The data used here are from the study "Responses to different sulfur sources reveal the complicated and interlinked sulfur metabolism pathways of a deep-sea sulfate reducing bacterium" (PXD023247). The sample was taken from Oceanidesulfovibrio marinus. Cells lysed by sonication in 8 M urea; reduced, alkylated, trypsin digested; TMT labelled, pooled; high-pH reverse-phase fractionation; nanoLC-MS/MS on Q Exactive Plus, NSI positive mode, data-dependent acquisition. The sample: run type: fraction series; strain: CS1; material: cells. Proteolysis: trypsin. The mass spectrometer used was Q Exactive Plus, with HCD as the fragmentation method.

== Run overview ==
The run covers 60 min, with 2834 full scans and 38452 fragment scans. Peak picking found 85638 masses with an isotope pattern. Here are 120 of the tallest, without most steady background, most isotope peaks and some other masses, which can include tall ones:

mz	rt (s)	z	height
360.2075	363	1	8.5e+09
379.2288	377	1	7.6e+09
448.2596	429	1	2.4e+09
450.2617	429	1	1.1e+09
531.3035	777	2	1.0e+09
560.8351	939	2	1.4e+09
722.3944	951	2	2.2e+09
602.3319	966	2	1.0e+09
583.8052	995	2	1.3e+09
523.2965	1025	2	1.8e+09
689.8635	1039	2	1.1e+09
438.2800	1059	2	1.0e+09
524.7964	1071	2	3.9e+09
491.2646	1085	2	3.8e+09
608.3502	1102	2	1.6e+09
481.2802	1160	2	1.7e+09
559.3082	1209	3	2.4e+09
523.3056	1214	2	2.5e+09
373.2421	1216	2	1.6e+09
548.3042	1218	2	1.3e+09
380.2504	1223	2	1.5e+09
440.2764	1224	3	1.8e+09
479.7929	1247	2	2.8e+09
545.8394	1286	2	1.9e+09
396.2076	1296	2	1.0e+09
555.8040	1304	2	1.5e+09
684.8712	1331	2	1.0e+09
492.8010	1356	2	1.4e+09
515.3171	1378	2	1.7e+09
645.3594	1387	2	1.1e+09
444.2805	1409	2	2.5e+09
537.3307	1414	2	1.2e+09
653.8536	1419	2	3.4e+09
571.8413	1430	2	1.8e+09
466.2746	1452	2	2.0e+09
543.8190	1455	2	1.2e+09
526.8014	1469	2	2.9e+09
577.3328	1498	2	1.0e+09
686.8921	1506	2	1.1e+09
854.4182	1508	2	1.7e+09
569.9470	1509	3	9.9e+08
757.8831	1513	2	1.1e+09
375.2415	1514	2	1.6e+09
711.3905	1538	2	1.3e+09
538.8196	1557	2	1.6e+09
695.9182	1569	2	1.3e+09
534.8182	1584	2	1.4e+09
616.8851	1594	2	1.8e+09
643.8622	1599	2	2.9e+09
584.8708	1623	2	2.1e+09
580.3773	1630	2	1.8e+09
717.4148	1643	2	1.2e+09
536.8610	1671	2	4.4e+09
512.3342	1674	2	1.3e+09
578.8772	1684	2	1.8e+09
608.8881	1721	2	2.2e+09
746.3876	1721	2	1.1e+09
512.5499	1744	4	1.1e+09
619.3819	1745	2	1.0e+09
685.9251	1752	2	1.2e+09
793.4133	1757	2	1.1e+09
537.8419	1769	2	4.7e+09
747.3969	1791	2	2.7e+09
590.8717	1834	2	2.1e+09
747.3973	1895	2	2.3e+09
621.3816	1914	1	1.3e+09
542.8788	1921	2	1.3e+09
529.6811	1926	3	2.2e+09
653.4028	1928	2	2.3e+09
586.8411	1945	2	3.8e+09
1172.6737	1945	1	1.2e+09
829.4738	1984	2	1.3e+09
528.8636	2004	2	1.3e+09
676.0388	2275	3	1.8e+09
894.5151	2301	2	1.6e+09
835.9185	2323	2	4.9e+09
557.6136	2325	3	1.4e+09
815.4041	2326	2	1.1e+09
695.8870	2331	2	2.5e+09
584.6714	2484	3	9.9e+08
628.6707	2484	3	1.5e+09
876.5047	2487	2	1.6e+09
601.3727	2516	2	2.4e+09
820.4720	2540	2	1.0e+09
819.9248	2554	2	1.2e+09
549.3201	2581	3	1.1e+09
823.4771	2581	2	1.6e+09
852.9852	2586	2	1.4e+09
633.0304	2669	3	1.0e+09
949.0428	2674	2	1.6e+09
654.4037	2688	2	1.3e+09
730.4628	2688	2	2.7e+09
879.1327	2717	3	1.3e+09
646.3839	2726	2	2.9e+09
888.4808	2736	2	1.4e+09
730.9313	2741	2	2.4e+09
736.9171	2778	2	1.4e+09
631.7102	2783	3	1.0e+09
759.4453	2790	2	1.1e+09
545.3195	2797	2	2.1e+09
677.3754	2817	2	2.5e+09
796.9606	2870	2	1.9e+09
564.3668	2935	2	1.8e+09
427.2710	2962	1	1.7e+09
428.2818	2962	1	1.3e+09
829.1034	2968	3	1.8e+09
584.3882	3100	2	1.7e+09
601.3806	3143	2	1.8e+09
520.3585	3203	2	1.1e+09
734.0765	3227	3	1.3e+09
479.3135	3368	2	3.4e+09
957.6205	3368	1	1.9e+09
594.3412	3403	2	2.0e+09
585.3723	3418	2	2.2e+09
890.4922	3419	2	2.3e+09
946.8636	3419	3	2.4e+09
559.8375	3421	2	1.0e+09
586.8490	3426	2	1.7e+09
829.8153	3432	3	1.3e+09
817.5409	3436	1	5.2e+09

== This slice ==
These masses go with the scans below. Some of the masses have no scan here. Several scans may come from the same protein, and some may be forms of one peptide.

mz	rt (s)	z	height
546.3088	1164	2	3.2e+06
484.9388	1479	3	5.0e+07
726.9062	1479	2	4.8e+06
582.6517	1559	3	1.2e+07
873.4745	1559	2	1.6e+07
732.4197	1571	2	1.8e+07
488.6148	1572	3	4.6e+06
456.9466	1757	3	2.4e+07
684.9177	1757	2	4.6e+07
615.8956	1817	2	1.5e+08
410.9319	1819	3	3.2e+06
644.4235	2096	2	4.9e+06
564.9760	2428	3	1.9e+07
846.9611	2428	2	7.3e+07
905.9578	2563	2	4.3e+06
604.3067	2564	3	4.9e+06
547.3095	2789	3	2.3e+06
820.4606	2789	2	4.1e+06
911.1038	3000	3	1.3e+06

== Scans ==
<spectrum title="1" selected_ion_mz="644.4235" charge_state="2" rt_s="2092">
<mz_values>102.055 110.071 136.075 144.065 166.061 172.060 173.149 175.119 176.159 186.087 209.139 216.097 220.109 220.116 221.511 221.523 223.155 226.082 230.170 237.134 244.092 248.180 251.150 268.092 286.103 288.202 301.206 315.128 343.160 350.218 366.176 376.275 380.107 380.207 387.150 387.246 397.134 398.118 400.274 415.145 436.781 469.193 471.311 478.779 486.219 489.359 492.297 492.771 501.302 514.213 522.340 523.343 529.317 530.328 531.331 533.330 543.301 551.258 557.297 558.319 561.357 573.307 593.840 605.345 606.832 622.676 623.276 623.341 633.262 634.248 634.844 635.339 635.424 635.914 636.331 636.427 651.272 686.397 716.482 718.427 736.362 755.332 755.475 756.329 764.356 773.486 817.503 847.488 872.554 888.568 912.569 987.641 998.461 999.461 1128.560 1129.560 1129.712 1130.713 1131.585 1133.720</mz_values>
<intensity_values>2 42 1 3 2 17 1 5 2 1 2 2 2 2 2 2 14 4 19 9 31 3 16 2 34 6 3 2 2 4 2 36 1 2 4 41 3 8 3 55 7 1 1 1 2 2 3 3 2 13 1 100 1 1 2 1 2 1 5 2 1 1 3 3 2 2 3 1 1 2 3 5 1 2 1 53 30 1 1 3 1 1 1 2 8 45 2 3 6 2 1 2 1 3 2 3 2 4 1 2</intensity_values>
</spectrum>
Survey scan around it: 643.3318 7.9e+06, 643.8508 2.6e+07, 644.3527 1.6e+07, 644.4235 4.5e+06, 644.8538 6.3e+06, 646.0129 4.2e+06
Peak labels: 376.275 [y1 +K[+229.1629]], 489.359 [y2 +L], 716.482 [y4 +NI], 888.568 [y6 +AT], 987.641 [y7 +V], 301.206 [b1 +[+229.1629]-A], 400.274 [b2 +V], 471.311 [b3 +A], 686.397 [b5 +TN], 912.569 [b7 +IL], 635.914 [precursor-NH3(2+)], 230.170 [whole tag]
Proposed peptide: [+229.1629]-AVATNILK[+229.1629] (confidence 75%); something else (confidence 25%)

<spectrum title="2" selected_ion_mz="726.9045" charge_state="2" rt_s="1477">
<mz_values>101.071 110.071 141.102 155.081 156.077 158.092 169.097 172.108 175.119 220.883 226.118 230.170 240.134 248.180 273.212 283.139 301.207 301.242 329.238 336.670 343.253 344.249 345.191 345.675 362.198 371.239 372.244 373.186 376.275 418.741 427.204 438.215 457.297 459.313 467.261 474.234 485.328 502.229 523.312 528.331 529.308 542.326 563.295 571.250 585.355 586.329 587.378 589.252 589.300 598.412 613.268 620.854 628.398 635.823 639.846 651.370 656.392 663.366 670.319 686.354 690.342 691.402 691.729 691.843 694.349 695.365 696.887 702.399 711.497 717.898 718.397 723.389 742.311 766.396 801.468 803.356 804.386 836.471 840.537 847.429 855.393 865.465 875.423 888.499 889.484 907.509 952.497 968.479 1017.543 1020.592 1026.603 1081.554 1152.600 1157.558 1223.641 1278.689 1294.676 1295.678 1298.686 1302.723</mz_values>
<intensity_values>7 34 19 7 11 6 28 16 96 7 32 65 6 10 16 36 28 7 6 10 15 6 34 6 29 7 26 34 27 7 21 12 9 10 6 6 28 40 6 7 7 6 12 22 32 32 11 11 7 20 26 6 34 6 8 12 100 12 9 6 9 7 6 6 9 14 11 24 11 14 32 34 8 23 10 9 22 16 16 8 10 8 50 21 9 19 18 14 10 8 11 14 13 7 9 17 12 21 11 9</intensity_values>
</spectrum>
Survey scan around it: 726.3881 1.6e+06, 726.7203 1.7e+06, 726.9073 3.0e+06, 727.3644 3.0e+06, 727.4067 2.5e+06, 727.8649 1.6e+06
Peak labels: 175.119 [y1 +R], 427.204 [y3 +HD], 613.268 [y5 +GE], 742.311 [y6 +E], 855.393 [y7 +I], 968.479 [y8 +I], 1081.554 [y9 +I], 1152.600 [y10 +A], 301.207 [b1 +[+229.1629]-A], 372.244 [b2 +A], 485.328 [b3 +I], 598.412 [b4 +I], 711.497 [b5 +I], 840.537 [b6 +E], 1026.603 [b8 +GE], 1278.689 [b10 +HD], 639.846 [b10(2+)], 158.092 [y1-NH3], 273.212 [a1], 344.249 [a2], 717.898 [precursor-H2O(2+)], 110.071 [H immonium], 230.170 [whole tag]
Proposed peptide: [+229.1629]-AAIIIEGEHDR (confidence 99%)

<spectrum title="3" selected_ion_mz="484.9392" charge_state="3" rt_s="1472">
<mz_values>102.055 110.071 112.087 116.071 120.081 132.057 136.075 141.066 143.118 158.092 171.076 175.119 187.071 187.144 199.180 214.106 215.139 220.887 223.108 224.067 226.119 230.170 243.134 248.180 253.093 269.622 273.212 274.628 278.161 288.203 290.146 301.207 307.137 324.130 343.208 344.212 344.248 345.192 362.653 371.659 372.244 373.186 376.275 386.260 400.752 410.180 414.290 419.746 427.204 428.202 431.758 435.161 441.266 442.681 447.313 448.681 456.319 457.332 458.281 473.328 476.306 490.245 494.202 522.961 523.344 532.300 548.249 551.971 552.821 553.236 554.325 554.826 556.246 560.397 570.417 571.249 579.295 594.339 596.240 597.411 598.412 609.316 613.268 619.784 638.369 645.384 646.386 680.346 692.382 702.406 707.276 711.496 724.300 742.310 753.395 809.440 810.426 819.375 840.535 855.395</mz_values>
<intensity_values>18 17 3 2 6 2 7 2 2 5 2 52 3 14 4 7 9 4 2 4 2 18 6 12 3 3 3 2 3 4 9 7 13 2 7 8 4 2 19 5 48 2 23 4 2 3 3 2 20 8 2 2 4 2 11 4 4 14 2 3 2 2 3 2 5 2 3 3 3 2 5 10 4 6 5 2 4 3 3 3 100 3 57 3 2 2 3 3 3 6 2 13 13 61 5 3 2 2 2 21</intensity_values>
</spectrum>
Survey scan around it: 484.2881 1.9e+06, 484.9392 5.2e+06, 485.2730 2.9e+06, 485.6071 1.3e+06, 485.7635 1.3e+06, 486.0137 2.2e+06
Same neutral mass as scan 2, at another charge and at about the same time. Shared peaks include scan 2's b4, b5, b6, y1, y3, y5, y6 and y7.
Peak labels: 175.119 [y1 +R], 290.146 [y2 +D], 427.204 [y3 +H], 214.106 [y3(2+)], 556.246 [y4 +E], 613.268 [y5 +G], 307.137 [y5(2+)], 742.310 [y6 +E], 371.659 [y6(2+)], 855.395 [y7 +I], 428.202 [y7(2+)], 301.207 [b1 +[+229.1629]-A], 372.244 [b2 +A], 598.412 [b4 +II], 711.496 [b5 +I], 840.535 [b6 +E], 158.092 [y1-NH3], 410.180 [y3-NH3], 269.622 [y4-H2O(2+)], 596.240 [y5-NH3], 724.300 [y6-H2O], 362.653 [y6-H2O(2+)], 273.212 [a1], 344.248 [a2], 457.332 [a3], 570.417 [a4], 187.071 [EG internal], 215.139 [IE-CO internal], 243.134 [IE internal], 253.093 [HD internal], 324.130 [GEH internal], 102.055 [E immonium], 110.071 [H immonium], 112.087 [R-NH3 immonium], 230.170 [whole tag]
Proposed peptide: [+229.1629]-AAIIIEGEHDR (confidence 99%)

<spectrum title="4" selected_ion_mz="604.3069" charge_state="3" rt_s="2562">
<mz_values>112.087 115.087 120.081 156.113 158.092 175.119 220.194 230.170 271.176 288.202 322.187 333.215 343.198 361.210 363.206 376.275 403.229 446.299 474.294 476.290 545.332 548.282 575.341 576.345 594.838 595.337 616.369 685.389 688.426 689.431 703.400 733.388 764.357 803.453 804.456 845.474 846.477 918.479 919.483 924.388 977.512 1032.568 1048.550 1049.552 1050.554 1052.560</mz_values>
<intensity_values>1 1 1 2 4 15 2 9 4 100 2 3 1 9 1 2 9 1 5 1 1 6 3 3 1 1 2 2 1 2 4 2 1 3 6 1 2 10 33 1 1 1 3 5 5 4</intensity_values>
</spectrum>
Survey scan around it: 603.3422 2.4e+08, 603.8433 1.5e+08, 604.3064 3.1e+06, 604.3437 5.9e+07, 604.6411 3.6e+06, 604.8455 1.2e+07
Peak labels: 175.119 [y1 +R], 322.187 [y2 +F], 548.282 [y4 +PE], 764.357 [y6 +TD], 924.388 [y7 +C[+57.0215]], 361.210 [b1 +[+229.1629]-M], 474.294 [b2 +L], 545.332 [b3 +A], 616.369 [b4 +A], 703.400 [b5 +S], 158.092 [y1-NH3], 685.389 [b5-H2O], 333.215 [a1], 446.299 [a2], 343.198 [LAAS internal], 112.087 [R-NH3 immonium], 120.081 [F immonium], 230.170 [whole tag]
Proposed peptide: [+229.1629]-MLAASIAC[+57.0215]TDPEFR (confidence 99%)

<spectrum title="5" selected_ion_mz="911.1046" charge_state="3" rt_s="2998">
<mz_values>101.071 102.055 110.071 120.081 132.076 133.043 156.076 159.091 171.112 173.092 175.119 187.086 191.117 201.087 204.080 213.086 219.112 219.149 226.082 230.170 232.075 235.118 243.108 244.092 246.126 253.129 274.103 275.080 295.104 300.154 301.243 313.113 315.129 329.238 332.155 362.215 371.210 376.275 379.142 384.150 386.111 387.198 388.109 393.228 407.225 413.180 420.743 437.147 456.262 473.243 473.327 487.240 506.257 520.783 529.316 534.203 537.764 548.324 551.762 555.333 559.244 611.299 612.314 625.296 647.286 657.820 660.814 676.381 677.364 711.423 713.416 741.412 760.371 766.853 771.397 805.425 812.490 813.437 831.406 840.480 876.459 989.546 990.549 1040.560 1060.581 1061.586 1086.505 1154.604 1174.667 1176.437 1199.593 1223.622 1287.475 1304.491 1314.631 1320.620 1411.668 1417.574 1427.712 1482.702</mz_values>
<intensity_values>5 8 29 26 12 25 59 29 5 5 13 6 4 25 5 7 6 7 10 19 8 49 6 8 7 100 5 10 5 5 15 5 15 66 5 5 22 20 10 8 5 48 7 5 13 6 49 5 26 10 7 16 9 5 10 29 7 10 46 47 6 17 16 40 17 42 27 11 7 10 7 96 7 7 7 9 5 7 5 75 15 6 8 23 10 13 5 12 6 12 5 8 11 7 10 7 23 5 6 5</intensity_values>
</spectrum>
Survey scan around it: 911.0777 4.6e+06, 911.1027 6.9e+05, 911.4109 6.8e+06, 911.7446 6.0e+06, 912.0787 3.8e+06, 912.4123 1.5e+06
Peak labels: 175.119 [y1 +R], 387.198 [y3 +PD], 559.244 [y5 +GD], 771.397 [y7 +LV], 1086.505 [y10 +AED], 1199.593 [y11 +L], 1411.668 [y13 +PD], 1482.702 [y14 +A], 529.316 [b3 +[+229.1629]-GLE], 676.381 [b4 +F], 813.437 [b5 +H], 407.225 [b5(2+)], 487.240 [b6(2+) +C[+57.0215]], 551.762 [b7(2+) +E], 625.296 [b8(2+) +F], 1320.620 [b9 +A], 660.814 [b9(2+)], 766.853 [b11(2+) +PD], 300.154 [DLA internal], 437.147 [C[+57.0215]EF internal], 102.055 [E immonium], 110.071 [H immonium], 120.081 [F immonium], 133.043 [C(cam) immonium], 230.170 [whole tag]
Proposed peptide: [+229.1629]-GLEFHC[+57.0215]EFAPDLAEDLVGDPDR (confidence 99%)

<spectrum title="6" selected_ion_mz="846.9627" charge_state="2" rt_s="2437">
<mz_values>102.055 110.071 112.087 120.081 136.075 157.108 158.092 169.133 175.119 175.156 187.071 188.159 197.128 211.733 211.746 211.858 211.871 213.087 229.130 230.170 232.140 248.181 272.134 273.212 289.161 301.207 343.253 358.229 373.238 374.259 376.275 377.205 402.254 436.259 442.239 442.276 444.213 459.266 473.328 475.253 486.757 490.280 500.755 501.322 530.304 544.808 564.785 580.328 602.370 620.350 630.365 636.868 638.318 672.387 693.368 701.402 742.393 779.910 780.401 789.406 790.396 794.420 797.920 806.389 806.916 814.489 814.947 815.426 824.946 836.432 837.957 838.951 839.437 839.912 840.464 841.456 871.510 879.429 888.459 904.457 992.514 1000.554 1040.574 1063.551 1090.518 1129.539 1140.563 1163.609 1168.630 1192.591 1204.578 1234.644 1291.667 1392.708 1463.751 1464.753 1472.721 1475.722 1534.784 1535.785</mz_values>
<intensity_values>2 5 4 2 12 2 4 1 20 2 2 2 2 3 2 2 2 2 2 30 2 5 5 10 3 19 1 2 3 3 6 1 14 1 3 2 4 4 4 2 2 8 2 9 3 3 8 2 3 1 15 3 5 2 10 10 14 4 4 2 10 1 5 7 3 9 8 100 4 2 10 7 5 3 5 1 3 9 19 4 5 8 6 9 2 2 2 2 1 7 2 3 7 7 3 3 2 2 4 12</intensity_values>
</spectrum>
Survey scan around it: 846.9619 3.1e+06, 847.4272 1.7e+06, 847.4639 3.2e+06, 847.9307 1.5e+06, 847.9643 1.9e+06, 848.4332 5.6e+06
Peak labels: 175.119 [y1 +R], 232.140 [y2 +G], 289.161 [y3 +G], 459.266 [y5 +GL], 530.304 [y6 +A], 693.368 [y7 +Y], 879.429 [y9 +GE], 992.514 [y10 +L], 1063.551 [y11 +A], 1192.591 [y12 +E], 1392.708 [y14 +TV], 301.207 [b1 +[+229.1629]-A], 402.254 [b2 +T], 501.322 [b3 +V], 630.365 [b4 +E], 701.402 [b5 +A], 814.489 [b6 +L], 871.510 [b7 +G], 1000.554 [b8 +E], 1163.609 [b9 +Y], 1234.644 [b10 +A], 1291.667 [b11 +G], 157.108 [y1-H2O], 158.092 [y1-NH3], 272.134 [y3-NH3], 442.239 [y5-NH3], 273.212 [a1], 374.259 [a2], 473.328 [a3], 602.370 [a4], 837.957 [precursor-H2O(2+)], 102.055 [E immonium], 112.087 [R-NH3 immonium], 136.075 [Y immonium], 230.170 [whole tag]
Proposed peptide: [+229.1629]-ATVEALGEYAGLGGR (confidence 99%)

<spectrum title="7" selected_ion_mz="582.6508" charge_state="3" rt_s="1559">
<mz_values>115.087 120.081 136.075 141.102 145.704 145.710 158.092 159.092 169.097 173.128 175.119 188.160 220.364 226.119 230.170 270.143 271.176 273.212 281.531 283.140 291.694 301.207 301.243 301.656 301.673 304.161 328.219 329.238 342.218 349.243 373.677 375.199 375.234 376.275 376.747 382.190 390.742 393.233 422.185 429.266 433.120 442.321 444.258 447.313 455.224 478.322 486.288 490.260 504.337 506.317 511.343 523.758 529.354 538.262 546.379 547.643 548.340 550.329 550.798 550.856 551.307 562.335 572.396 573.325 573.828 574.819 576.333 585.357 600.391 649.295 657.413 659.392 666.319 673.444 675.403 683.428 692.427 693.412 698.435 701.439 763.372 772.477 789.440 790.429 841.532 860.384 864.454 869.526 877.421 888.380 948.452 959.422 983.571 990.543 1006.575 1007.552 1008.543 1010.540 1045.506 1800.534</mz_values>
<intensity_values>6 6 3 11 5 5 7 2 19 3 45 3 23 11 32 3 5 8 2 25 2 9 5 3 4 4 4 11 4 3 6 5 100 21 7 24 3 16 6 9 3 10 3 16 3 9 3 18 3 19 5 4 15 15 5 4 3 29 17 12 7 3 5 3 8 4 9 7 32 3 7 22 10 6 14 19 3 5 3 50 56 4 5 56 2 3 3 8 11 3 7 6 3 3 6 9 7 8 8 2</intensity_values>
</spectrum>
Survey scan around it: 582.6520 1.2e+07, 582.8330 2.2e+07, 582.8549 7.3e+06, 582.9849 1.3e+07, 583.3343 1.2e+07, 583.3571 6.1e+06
Peak labels: 175.119 [y1 +R], 304.161 [y2 +E], 375.199 [y3 +A], 538.262 [y4 +Y], 666.319 [y5 +Q], 763.372 [y6 +P], 382.190 [y6(2+)], 877.421 [y7 +N], 948.452 [y8 +A], 1045.506 [y9 +P], 329.238 [b1 +[+229.1629]-V], 442.321 [b2 +I], 529.354 [b3 +S], 600.391 [b4 +A], 701.439 [b5 +T], 869.526 [b7 +PA], 983.571 [b8 +N], 158.092 [y1-NH3], 649.295 [y5-NH3], 373.677 [y6-NH3(2+)], 860.384 [y7-NH3], 511.343 [b3-H2O], 683.428 [b5-H2O], 301.243 [a1], 572.396 [a4], 673.444 [a5], 841.532 [a7], 270.143 [ATP internal], 283.140 [PAN internal], 136.075 [Y immonium], 230.170 [whole tag]
Proposed peptide: [+229.1629]-VISATPANPQYAER (confidence 99%)
Probable second peptide in the scan: [+229.1629]-AQFVDSLR, charge 2, m/z 582.83; its peaks: 375.234 [y3], 429.266 [b2], 490.260 [y4], 576.333 [b3], 675.403 [b4], 790.429 [b5], 864.454 [y7], 990.543 [b7]

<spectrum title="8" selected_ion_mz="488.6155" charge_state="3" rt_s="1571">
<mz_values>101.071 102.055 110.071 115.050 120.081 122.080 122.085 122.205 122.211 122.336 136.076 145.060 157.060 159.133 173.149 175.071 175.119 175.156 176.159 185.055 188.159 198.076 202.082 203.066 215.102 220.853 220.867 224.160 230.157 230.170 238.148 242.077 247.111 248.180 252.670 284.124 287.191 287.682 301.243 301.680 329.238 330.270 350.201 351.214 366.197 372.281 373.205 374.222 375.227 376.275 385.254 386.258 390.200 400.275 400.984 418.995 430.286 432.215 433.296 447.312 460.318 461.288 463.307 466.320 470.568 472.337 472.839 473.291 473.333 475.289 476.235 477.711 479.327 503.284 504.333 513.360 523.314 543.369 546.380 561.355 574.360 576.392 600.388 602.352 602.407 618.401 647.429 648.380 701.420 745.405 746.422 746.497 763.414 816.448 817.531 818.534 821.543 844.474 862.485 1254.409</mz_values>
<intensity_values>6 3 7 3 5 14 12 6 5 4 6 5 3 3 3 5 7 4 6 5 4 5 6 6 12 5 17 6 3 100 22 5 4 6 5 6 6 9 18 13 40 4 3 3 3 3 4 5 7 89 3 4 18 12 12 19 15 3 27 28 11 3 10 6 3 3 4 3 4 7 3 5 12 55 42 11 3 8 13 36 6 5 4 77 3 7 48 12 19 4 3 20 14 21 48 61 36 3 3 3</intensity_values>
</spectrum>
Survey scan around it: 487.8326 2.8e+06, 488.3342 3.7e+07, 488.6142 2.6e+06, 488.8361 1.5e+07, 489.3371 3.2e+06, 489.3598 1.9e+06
Peak labels: 376.275 [y1 +K[+229.1629]], 447.312 [y2 +A], 224.160 [y2(2+)], 504.333 [y3 +G], 252.670 [y3(2+)], 561.355 [y4 +G], 648.380 [y5 +S], 763.414 [y6 +D], 862.485 [y7 +V], 390.200 [b1 +[+229.1629]-C[+57.0215]], 503.284 [b2 +I], 602.352 [b3 +V], 701.420 [b4 +V], 816.448 [b5 +D], 430.286 [y2-NH3], 745.405 [y6-H2O], 373.205 [y6-H2O(2+)], 844.474 [y7-H2O], 475.289 [a2], 574.360 [a3], 202.082 [SGG internal], 230.170 [whole tag]
Proposed peptide: [+229.1629]-C[+57.0215]IVVDSGGAK[+229.1629] (confidence 99%)

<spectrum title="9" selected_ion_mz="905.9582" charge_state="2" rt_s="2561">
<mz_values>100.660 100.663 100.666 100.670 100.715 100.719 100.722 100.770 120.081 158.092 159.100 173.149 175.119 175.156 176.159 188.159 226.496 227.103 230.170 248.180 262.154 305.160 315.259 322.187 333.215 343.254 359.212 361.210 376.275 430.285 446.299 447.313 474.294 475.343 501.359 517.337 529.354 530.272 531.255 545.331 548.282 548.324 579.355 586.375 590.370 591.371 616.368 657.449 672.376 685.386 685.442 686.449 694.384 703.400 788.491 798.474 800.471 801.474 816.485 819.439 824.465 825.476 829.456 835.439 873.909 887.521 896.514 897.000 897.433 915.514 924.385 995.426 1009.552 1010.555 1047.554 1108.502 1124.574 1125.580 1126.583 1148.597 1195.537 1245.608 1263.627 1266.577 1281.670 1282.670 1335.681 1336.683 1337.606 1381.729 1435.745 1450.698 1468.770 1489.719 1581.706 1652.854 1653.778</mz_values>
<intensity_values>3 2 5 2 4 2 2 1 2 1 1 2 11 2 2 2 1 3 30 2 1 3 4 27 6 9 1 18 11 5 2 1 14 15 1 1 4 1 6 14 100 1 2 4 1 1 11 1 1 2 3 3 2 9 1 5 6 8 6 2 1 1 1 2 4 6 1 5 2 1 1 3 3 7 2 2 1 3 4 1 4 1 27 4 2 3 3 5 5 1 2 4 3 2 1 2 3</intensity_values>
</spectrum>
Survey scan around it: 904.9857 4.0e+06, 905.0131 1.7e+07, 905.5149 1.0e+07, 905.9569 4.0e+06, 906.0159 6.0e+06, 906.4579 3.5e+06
Same neutral mass as scan 4, at another charge and at about the same time. Recurring here: scan 4's b2, b3, b4, b5, y1, y2, y4 and y7.
Peak labels: 175.119 [y1 +R], 322.187 [y2 +F], 548.282 [y4 +PE], 924.385 [y7 +C[+57.0215]TD], 995.426 [y8 +A], 1108.502 [y9 +I], 1195.537 [y10 +S], 1266.577 [y11 +A], 1337.606 [y12 +A], 1450.698 [y13 +L], 361.210 [b1 +[+229.1629]-M], 474.294 [b2 +L], 545.331 [b3 +A], 616.368 [b4 +A], 703.400 [b5 +S], 816.485 [b6 +I], 887.521 [b7 +A], 1047.554 [b8 +C[+57.0215]], 1148.597 [b9 +T], 1263.627 [b10 +D], 1489.719 [b12 +PE], 158.092 [y1-NH3], 305.160 [y2-NH3], 530.272 [y4-H2O], 531.255 [y4-NH3], 685.386 [b5-H2O], 798.474 [b6-H2O], 1245.608 [b10-H2O], 333.215 [a1], 446.299 [a2], 517.337 [a3], 788.491 [a6], 897.433 [precursor-NH3(2+)], 227.103 [PE internal], 120.081 [F immonium], 230.170 [whole tag]
Proposed peptide: [+229.1629]-MLAASIAC[+57.0215]TDPEFR (confidence 99%)

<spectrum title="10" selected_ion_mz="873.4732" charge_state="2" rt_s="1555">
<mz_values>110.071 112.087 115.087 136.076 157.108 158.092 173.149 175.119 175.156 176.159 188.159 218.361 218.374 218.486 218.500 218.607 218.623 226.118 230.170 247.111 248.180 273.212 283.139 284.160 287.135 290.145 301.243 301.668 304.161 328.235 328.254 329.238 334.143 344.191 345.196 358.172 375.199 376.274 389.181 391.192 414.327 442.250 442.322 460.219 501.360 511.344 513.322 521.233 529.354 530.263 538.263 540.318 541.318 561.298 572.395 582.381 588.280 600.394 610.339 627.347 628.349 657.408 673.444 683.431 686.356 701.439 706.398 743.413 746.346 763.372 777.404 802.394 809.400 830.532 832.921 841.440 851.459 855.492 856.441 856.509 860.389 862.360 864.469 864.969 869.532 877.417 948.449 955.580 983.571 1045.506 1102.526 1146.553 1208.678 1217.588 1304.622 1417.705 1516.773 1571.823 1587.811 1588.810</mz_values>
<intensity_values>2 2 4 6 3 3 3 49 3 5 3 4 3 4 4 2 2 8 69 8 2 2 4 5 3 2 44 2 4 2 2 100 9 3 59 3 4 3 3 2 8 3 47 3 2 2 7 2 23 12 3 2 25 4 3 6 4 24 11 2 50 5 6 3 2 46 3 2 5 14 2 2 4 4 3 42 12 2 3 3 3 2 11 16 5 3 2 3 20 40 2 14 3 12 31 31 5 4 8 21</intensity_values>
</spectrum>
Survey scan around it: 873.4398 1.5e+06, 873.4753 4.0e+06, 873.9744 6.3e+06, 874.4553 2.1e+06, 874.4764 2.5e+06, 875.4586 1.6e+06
Same neutral mass as scan 7, at another charge and at about the same time. The peaks in common include that scan's y1, y2, y3, y4, y6, y7, y8 and y9.
Peak labels: 175.119 [y1 +R], 304.161 [y2 +E], 375.199 [y3 +A], 538.263 [y4 +Y], 763.372 [y6 +PQ], 877.417 [y7 +N], 948.449 [y8 +A], 1045.506 [y9 +P], 1146.553 [y10 +T], 1217.588 [y11 +A], 1304.622 [y12 +S], 1417.705 [y13 +I], 329.238 [b1 +[+229.1629]-V], 442.322 [b2 +I], 529.354 [b3 +S], 600.394 [b4 +A], 701.439 [b5 +T], 869.532 [b7 +PA], 983.571 [b8 +N], 1208.678 [b10 +PQ], 1571.823 [b13 +YAE], 157.108 [y1-H2O], 158.092 [y1-NH3], 287.135 [y2-NH3], 358.172 [y3-NH3], 521.233 [y4-NH3], 746.346 [y6-NH3], 860.389 [y7-NH3], 511.344 [b3-H2O], 582.381 [b4-H2O], 683.431 [b5-H2O], 301.243 [a1], 414.327 [a2], 501.360 [a3], 572.395 [a4], 673.444 [a5], 955.580 [a8], 864.469 [precursor-H2O(2+)], 226.118 [PQ internal], 283.139 [PAN internal], 389.181 [PQY internal], 460.219 [PQYA internal], 112.087 [R-NH3 immonium], 136.076 [Y immonium], 230.170 [whole tag], 864.969 [precursor-H2O(2+) iso1]
Proposed peptide: [+229.1629]-VISATPANPQYAER (confidence 99%)

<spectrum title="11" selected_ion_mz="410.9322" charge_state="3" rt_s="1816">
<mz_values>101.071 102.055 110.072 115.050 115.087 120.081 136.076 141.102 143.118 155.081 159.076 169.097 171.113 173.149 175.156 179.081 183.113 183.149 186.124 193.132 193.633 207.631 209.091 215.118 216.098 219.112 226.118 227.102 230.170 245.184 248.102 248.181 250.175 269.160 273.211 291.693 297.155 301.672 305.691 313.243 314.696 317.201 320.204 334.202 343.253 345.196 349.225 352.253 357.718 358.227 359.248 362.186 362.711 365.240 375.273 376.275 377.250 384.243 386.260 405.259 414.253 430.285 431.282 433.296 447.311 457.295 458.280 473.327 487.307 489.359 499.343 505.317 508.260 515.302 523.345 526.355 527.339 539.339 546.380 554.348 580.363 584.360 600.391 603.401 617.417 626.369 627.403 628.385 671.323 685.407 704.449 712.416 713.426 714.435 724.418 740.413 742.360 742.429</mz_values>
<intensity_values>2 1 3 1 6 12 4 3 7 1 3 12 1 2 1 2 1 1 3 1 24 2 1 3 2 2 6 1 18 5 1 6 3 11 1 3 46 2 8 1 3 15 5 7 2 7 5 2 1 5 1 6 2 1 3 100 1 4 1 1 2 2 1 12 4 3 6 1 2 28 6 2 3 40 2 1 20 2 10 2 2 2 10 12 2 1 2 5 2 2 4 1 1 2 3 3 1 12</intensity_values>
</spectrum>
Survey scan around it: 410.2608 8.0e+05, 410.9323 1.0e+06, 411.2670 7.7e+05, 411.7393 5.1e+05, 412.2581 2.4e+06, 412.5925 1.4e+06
Peak labels: 376.275 [y1 +K[+229.1629]], 489.359 [y2 +I], 245.184 [y2(2+)], 546.380 [y3 +G], 603.401 [y4 +G], 704.449 [y5 +T], 317.201 [b1 +[+229.1629]-S], 414.253 [b2 +P], 527.339 [b3 +L], 628.385 [b4 +T], 685.407 [b5 +G], 742.429 [b6 +G], 359.248 [y1-NH3], 724.418 [b6-H2O], 386.260 [a2], 499.343 [a3], 600.391 [a4], 714.435 [a6], 405.259 [precursor-NH3(3+)], 216.098 [TGG internal], 230.170 [whole tag]
Proposed peptide: [+229.1629]-SPLTGGIK[+229.1629] (confidence 99%)

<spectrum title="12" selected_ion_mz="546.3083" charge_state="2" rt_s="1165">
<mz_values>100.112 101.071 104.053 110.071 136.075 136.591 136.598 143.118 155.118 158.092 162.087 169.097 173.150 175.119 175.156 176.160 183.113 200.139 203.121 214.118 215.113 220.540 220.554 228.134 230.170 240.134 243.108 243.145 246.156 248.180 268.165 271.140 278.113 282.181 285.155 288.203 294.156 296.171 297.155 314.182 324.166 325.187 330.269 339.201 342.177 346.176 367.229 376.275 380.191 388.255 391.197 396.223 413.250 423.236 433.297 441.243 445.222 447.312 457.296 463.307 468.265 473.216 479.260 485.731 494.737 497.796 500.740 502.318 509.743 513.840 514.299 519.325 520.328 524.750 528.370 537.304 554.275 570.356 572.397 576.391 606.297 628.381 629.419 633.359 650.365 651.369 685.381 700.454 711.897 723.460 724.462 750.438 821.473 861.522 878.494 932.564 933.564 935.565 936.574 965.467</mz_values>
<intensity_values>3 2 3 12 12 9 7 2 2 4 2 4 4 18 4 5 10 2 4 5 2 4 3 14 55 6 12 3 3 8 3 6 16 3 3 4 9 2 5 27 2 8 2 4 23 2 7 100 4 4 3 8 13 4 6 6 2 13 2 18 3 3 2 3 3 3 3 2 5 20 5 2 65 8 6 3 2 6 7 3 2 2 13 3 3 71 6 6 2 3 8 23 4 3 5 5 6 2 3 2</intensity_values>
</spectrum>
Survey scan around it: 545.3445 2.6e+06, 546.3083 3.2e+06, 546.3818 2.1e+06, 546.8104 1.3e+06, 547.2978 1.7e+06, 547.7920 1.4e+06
Peak labels: 376.275 [y1 +K[+229.1629]], 463.307 [y2 +S], 520.328 [y3 +G], 651.369 [y4 +M], 750.438 [y5 +V], 821.473 [y6 +A], 878.494 [y7 +G], 214.118 [b3 +GGV], 271.140 [b4 +G], 342.177 [b5 +A], 441.243 [b6 +V], 502.318 [y3-H2O], 633.359 [y4-H2O], 324.166 [b5-H2O], 423.236 [b6-H2O], 554.275 [b7-H2O], 243.145 [a4], 314.182 [a5], 413.250 [a6], 537.304 [precursor-H2O(2+)], 228.134 [VGA internal], 285.155 [GVGA internal], 104.053 [M immonium], 230.170 [whole tag]
Proposed peptide: GGVGAVMGSK[+229.1629] (confidence 99%)

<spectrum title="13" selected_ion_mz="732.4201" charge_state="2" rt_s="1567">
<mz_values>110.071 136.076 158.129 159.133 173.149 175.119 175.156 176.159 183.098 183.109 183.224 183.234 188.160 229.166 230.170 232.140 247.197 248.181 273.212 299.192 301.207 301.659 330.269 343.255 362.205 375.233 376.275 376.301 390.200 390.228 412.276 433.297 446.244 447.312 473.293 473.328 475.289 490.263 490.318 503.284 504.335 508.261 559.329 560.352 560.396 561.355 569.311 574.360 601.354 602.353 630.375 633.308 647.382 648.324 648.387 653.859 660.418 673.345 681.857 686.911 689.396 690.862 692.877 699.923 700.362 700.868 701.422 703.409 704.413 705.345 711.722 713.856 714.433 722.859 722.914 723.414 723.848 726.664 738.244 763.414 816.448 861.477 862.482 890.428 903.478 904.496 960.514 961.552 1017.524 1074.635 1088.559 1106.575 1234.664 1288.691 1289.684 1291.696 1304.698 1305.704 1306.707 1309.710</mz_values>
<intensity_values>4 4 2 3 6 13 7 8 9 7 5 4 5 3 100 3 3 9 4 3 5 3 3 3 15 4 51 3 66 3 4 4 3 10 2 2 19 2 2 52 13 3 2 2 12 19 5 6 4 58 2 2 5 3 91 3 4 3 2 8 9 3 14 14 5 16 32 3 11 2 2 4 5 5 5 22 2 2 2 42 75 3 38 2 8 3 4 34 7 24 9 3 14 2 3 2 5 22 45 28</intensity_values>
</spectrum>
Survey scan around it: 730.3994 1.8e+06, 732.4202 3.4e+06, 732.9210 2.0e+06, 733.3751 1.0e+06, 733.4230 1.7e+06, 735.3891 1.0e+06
The same neutral mass as scan 8, in a different charge state and at about the same time. Recurring here: scan 8's b5, y1, y2, y3, y4, y5, y6 and y7.
Peak labels: 376.275 [y1 +K[+229.1629]], 447.312 [y2 +A], 504.335 [y3 +G], 561.355 [y4 +G], 648.387 [y5 +S], 763.414 [y6 +D], 862.482 [y7 +V], 961.552 [y8 +V], 1074.635 [y9 +I], 390.200 [b1 +[+229.1629]-C[+57.0215]], 503.284 [b2 +I], 602.353 [b3 +V], 701.422 [b4 +V], 816.448 [b5 +D], 903.478 [b6 +S], 1017.524 [b8 +GG], 1088.559 [b9 +A], 630.375 [y5-H2O], 362.205 [a1], 475.289 [a2], 574.360 [a3], 723.414 [precursor-H2O(2+)], 230.170 [whole tag]
Proposed peptide: [+229.1629]-C[+57.0215]IVVDSGGAK[+229.1629] (confidence 99%)

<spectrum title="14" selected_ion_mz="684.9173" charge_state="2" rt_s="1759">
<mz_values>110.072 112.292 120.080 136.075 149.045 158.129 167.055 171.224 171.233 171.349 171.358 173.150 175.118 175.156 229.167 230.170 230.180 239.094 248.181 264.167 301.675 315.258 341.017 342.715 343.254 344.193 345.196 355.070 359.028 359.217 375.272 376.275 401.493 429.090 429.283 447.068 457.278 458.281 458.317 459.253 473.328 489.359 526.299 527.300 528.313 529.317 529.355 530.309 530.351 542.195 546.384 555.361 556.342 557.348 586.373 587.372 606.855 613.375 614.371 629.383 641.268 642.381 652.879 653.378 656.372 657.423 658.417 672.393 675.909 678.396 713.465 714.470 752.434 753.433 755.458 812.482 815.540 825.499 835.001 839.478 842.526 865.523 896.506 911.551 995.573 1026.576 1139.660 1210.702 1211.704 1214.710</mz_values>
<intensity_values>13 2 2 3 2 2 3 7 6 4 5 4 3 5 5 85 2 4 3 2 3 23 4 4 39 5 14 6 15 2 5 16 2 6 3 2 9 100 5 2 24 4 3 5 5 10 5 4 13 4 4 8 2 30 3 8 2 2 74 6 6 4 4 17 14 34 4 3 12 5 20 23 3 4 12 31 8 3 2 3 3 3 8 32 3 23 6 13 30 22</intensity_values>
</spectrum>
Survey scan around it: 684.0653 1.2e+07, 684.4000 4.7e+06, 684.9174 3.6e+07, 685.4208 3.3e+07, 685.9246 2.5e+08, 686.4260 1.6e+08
Peak labels: 376.275 [y1 +K[+229.1629]], 473.328 [y2 +P], 530.351 [y3 +G], 587.372 [y4 +G], 342.715 [y5(2+) +P], 755.458 [y6 +A], 812.482 [y7 +G], 911.551 [y8 +V], 1026.576 [y9 +D], 343.254 [b1 +[+229.1629]-I], 458.281 [b2 +D], 557.348 [b3 +V], 614.371 [b4 +G], 839.478 [b7 +APG], 896.506 [b8 +G], 315.258 [a1], 529.355 [a3], 586.373 [a4], 675.909 [precursor-H2O(2+)], 230.170 [whole tag]
Proposed peptide: [+229.1629]-IDVGAPGGPK[+229.1629] (confidence 99%)

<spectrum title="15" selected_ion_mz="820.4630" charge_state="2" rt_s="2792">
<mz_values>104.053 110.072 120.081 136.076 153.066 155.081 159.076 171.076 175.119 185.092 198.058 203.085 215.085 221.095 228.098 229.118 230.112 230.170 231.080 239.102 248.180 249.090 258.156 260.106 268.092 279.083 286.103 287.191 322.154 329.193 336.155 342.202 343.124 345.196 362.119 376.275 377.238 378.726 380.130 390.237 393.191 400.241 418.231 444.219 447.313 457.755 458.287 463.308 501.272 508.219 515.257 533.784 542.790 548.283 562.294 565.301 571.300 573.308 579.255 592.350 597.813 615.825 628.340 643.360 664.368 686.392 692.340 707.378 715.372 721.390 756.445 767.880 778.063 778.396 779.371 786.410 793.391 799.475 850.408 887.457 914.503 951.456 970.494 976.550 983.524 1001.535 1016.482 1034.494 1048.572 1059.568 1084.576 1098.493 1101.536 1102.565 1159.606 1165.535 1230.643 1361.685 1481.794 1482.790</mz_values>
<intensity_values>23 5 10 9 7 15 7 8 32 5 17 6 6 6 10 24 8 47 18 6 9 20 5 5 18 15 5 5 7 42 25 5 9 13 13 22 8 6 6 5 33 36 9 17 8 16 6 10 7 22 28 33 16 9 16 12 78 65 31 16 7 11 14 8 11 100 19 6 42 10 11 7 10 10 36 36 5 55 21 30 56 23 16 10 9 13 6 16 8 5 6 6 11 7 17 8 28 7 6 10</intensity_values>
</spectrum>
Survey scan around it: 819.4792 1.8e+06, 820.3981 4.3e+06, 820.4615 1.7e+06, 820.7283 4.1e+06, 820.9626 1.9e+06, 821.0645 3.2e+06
Peak labels: 376.275 [y1 +K[+229.1629]], 463.308 [y2 +S], 592.350 [y3 +E], 707.378 [y4 +D], 976.550 [y7 +GVL], 287.191 [b1 +[+229.1629]-G], 418.231 [b2 +M], 565.301 [b3 +F], 664.368 [b4 +V], 721.390 [b5 +G], 1048.572 [b8 +VLD], 1159.606 [b9-H2O], 390.237 [a2], 104.053 [M immonium], 120.081 [F immonium], 230.170 [whole tag]
Proposed peptide: [+229.1629]-GMFVGVLDESK[+229.1629] (confidence 90%)
Probable second peptide in the scan: [+229.1629]-DLDLIDSTGAMM[+15.9949]TASLADAM[+15.9949]R, charge 3, m/z 820.40; its peaks: 175.119 [y1], 322.154 [y2], 393.191 [y3], 508.219 [y4], 573.308 [b3], 579.255 [y5], 686.392 [b4], 692.340 [y6], 779.371 [y7], 799.475 [b5], 850.408 [y8], 914.503 [b6], 951.456 [y9], 1001.535 [b7], 1098.493 [y10], 1230.643 [b10], 1361.685 [b11]

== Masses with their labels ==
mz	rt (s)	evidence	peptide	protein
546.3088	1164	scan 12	GGVGAVMGSK[+229.1629]	Aldehyde ferredoxin oxidoreductase (A0A6P1ZDK1)
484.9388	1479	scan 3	[+229.1629]-AAIIIEGEHDR	Aldehyde ferredoxin oxidoreductase (A0A6P1ZDK1)
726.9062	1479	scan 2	[+229.1629]-AAIIIEGEHDR	Aldehyde ferredoxin oxidoreductase (A0A6P1ZDK1)
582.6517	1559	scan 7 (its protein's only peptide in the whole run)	[+229.1629]-VISATPANPQYAER	SLH domain-containing protein (A0A6P1ZGI0) (rests on one peptide)
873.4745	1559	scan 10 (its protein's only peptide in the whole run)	[+229.1629]-VISATPANPQYAER	SLH domain-containing protein (A0A6P1ZGI0) (rests on one peptide)
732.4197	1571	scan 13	[+229.1629]-C[+57.0215]IVVDSGGAK[+229.1629]	Aldehyde ferredoxin oxidoreductase (A0A6P1ZDK1)
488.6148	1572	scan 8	[+229.1629]-C[+57.0215]IVVDSGGAK[+229.1629]	Aldehyde ferredoxin oxidoreductase (A0A6P1ZDK1)
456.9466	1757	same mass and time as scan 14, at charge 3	[+229.1629]-IDVGAPGGPK[+229.1629]	Aldehyde ferredoxin oxidoreductase (A0A6P1ZDK1)
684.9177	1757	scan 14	[+229.1629]-IDVGAPGGPK[+229.1629]	Aldehyde ferredoxin oxidoreductase (A0A6P1ZDK1)
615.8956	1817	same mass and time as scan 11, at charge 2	[+229.1629]-SPLTGGIK[+229.1629]	Aldehyde ferredoxin oxidoreductase (A0A6P1ZDK1)
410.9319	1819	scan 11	[+229.1629]-SPLTGGIK[+229.1629]	Aldehyde ferredoxin oxidoreductase (A0A6P1ZDK1)
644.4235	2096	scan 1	[+229.1629]-AVATNILK[+229.1629] (uncertain)	Aldehyde ferredoxin oxidoreductase (A0A6P1ZDK1), if the peptide is right
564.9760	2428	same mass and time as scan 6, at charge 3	[+229.1629]-ATVEALGEYAGLGGR	Aldehyde ferredoxin oxidoreductase (A0A6P1ZDK1)
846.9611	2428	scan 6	[+229.1629]-ATVEALGEYAGLGGR	Aldehyde ferredoxin oxidoreductase (A0A6P1ZDK1)
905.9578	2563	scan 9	[+229.1629]-MLAASIAC[+57.0215]TDPEFR	Aldehyde ferredoxin oxidoreductase (A0A6P1ZDK1)
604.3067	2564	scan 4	[+229.1629]-MLAASIAC[+57.0215]TDPEFR	Aldehyde ferredoxin oxidoreductase (A0A6P1ZDK1)
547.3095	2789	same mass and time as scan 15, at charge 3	[+229.1629]-GMFVGVLDESK[+229.1629]	histidine kinase (A0ABX6NI55)
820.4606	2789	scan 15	[+229.1629]-GMFVGVLDESK[+229.1629]	histidine kinase (A0ABX6NI55)
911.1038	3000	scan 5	[+229.1629]-GLEFHC[+57.0215]EFAPDLAEDLVGDPDR	histidine kinase (A0ABX6NI55)

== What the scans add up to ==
- Scans 2, 3, 4, 6, 8, 9, 11, 12, 13 and 14: 7 peptides of Aldehyde ferredoxin oxidoreductase (DQK91_14670, A0A6P1ZDK1). These scans cover residues 7-31, 79-86, 104-114, 169-182, 190-199 and 203-212 of its 579 residues. Scan 1 may belong here too.
- Scans 5 and 15: 2 peptides of histidine kinase (E8L03_10700, A0ABX6NI55). These scans cover residues 143-153 and 452-473 of its 736 residues.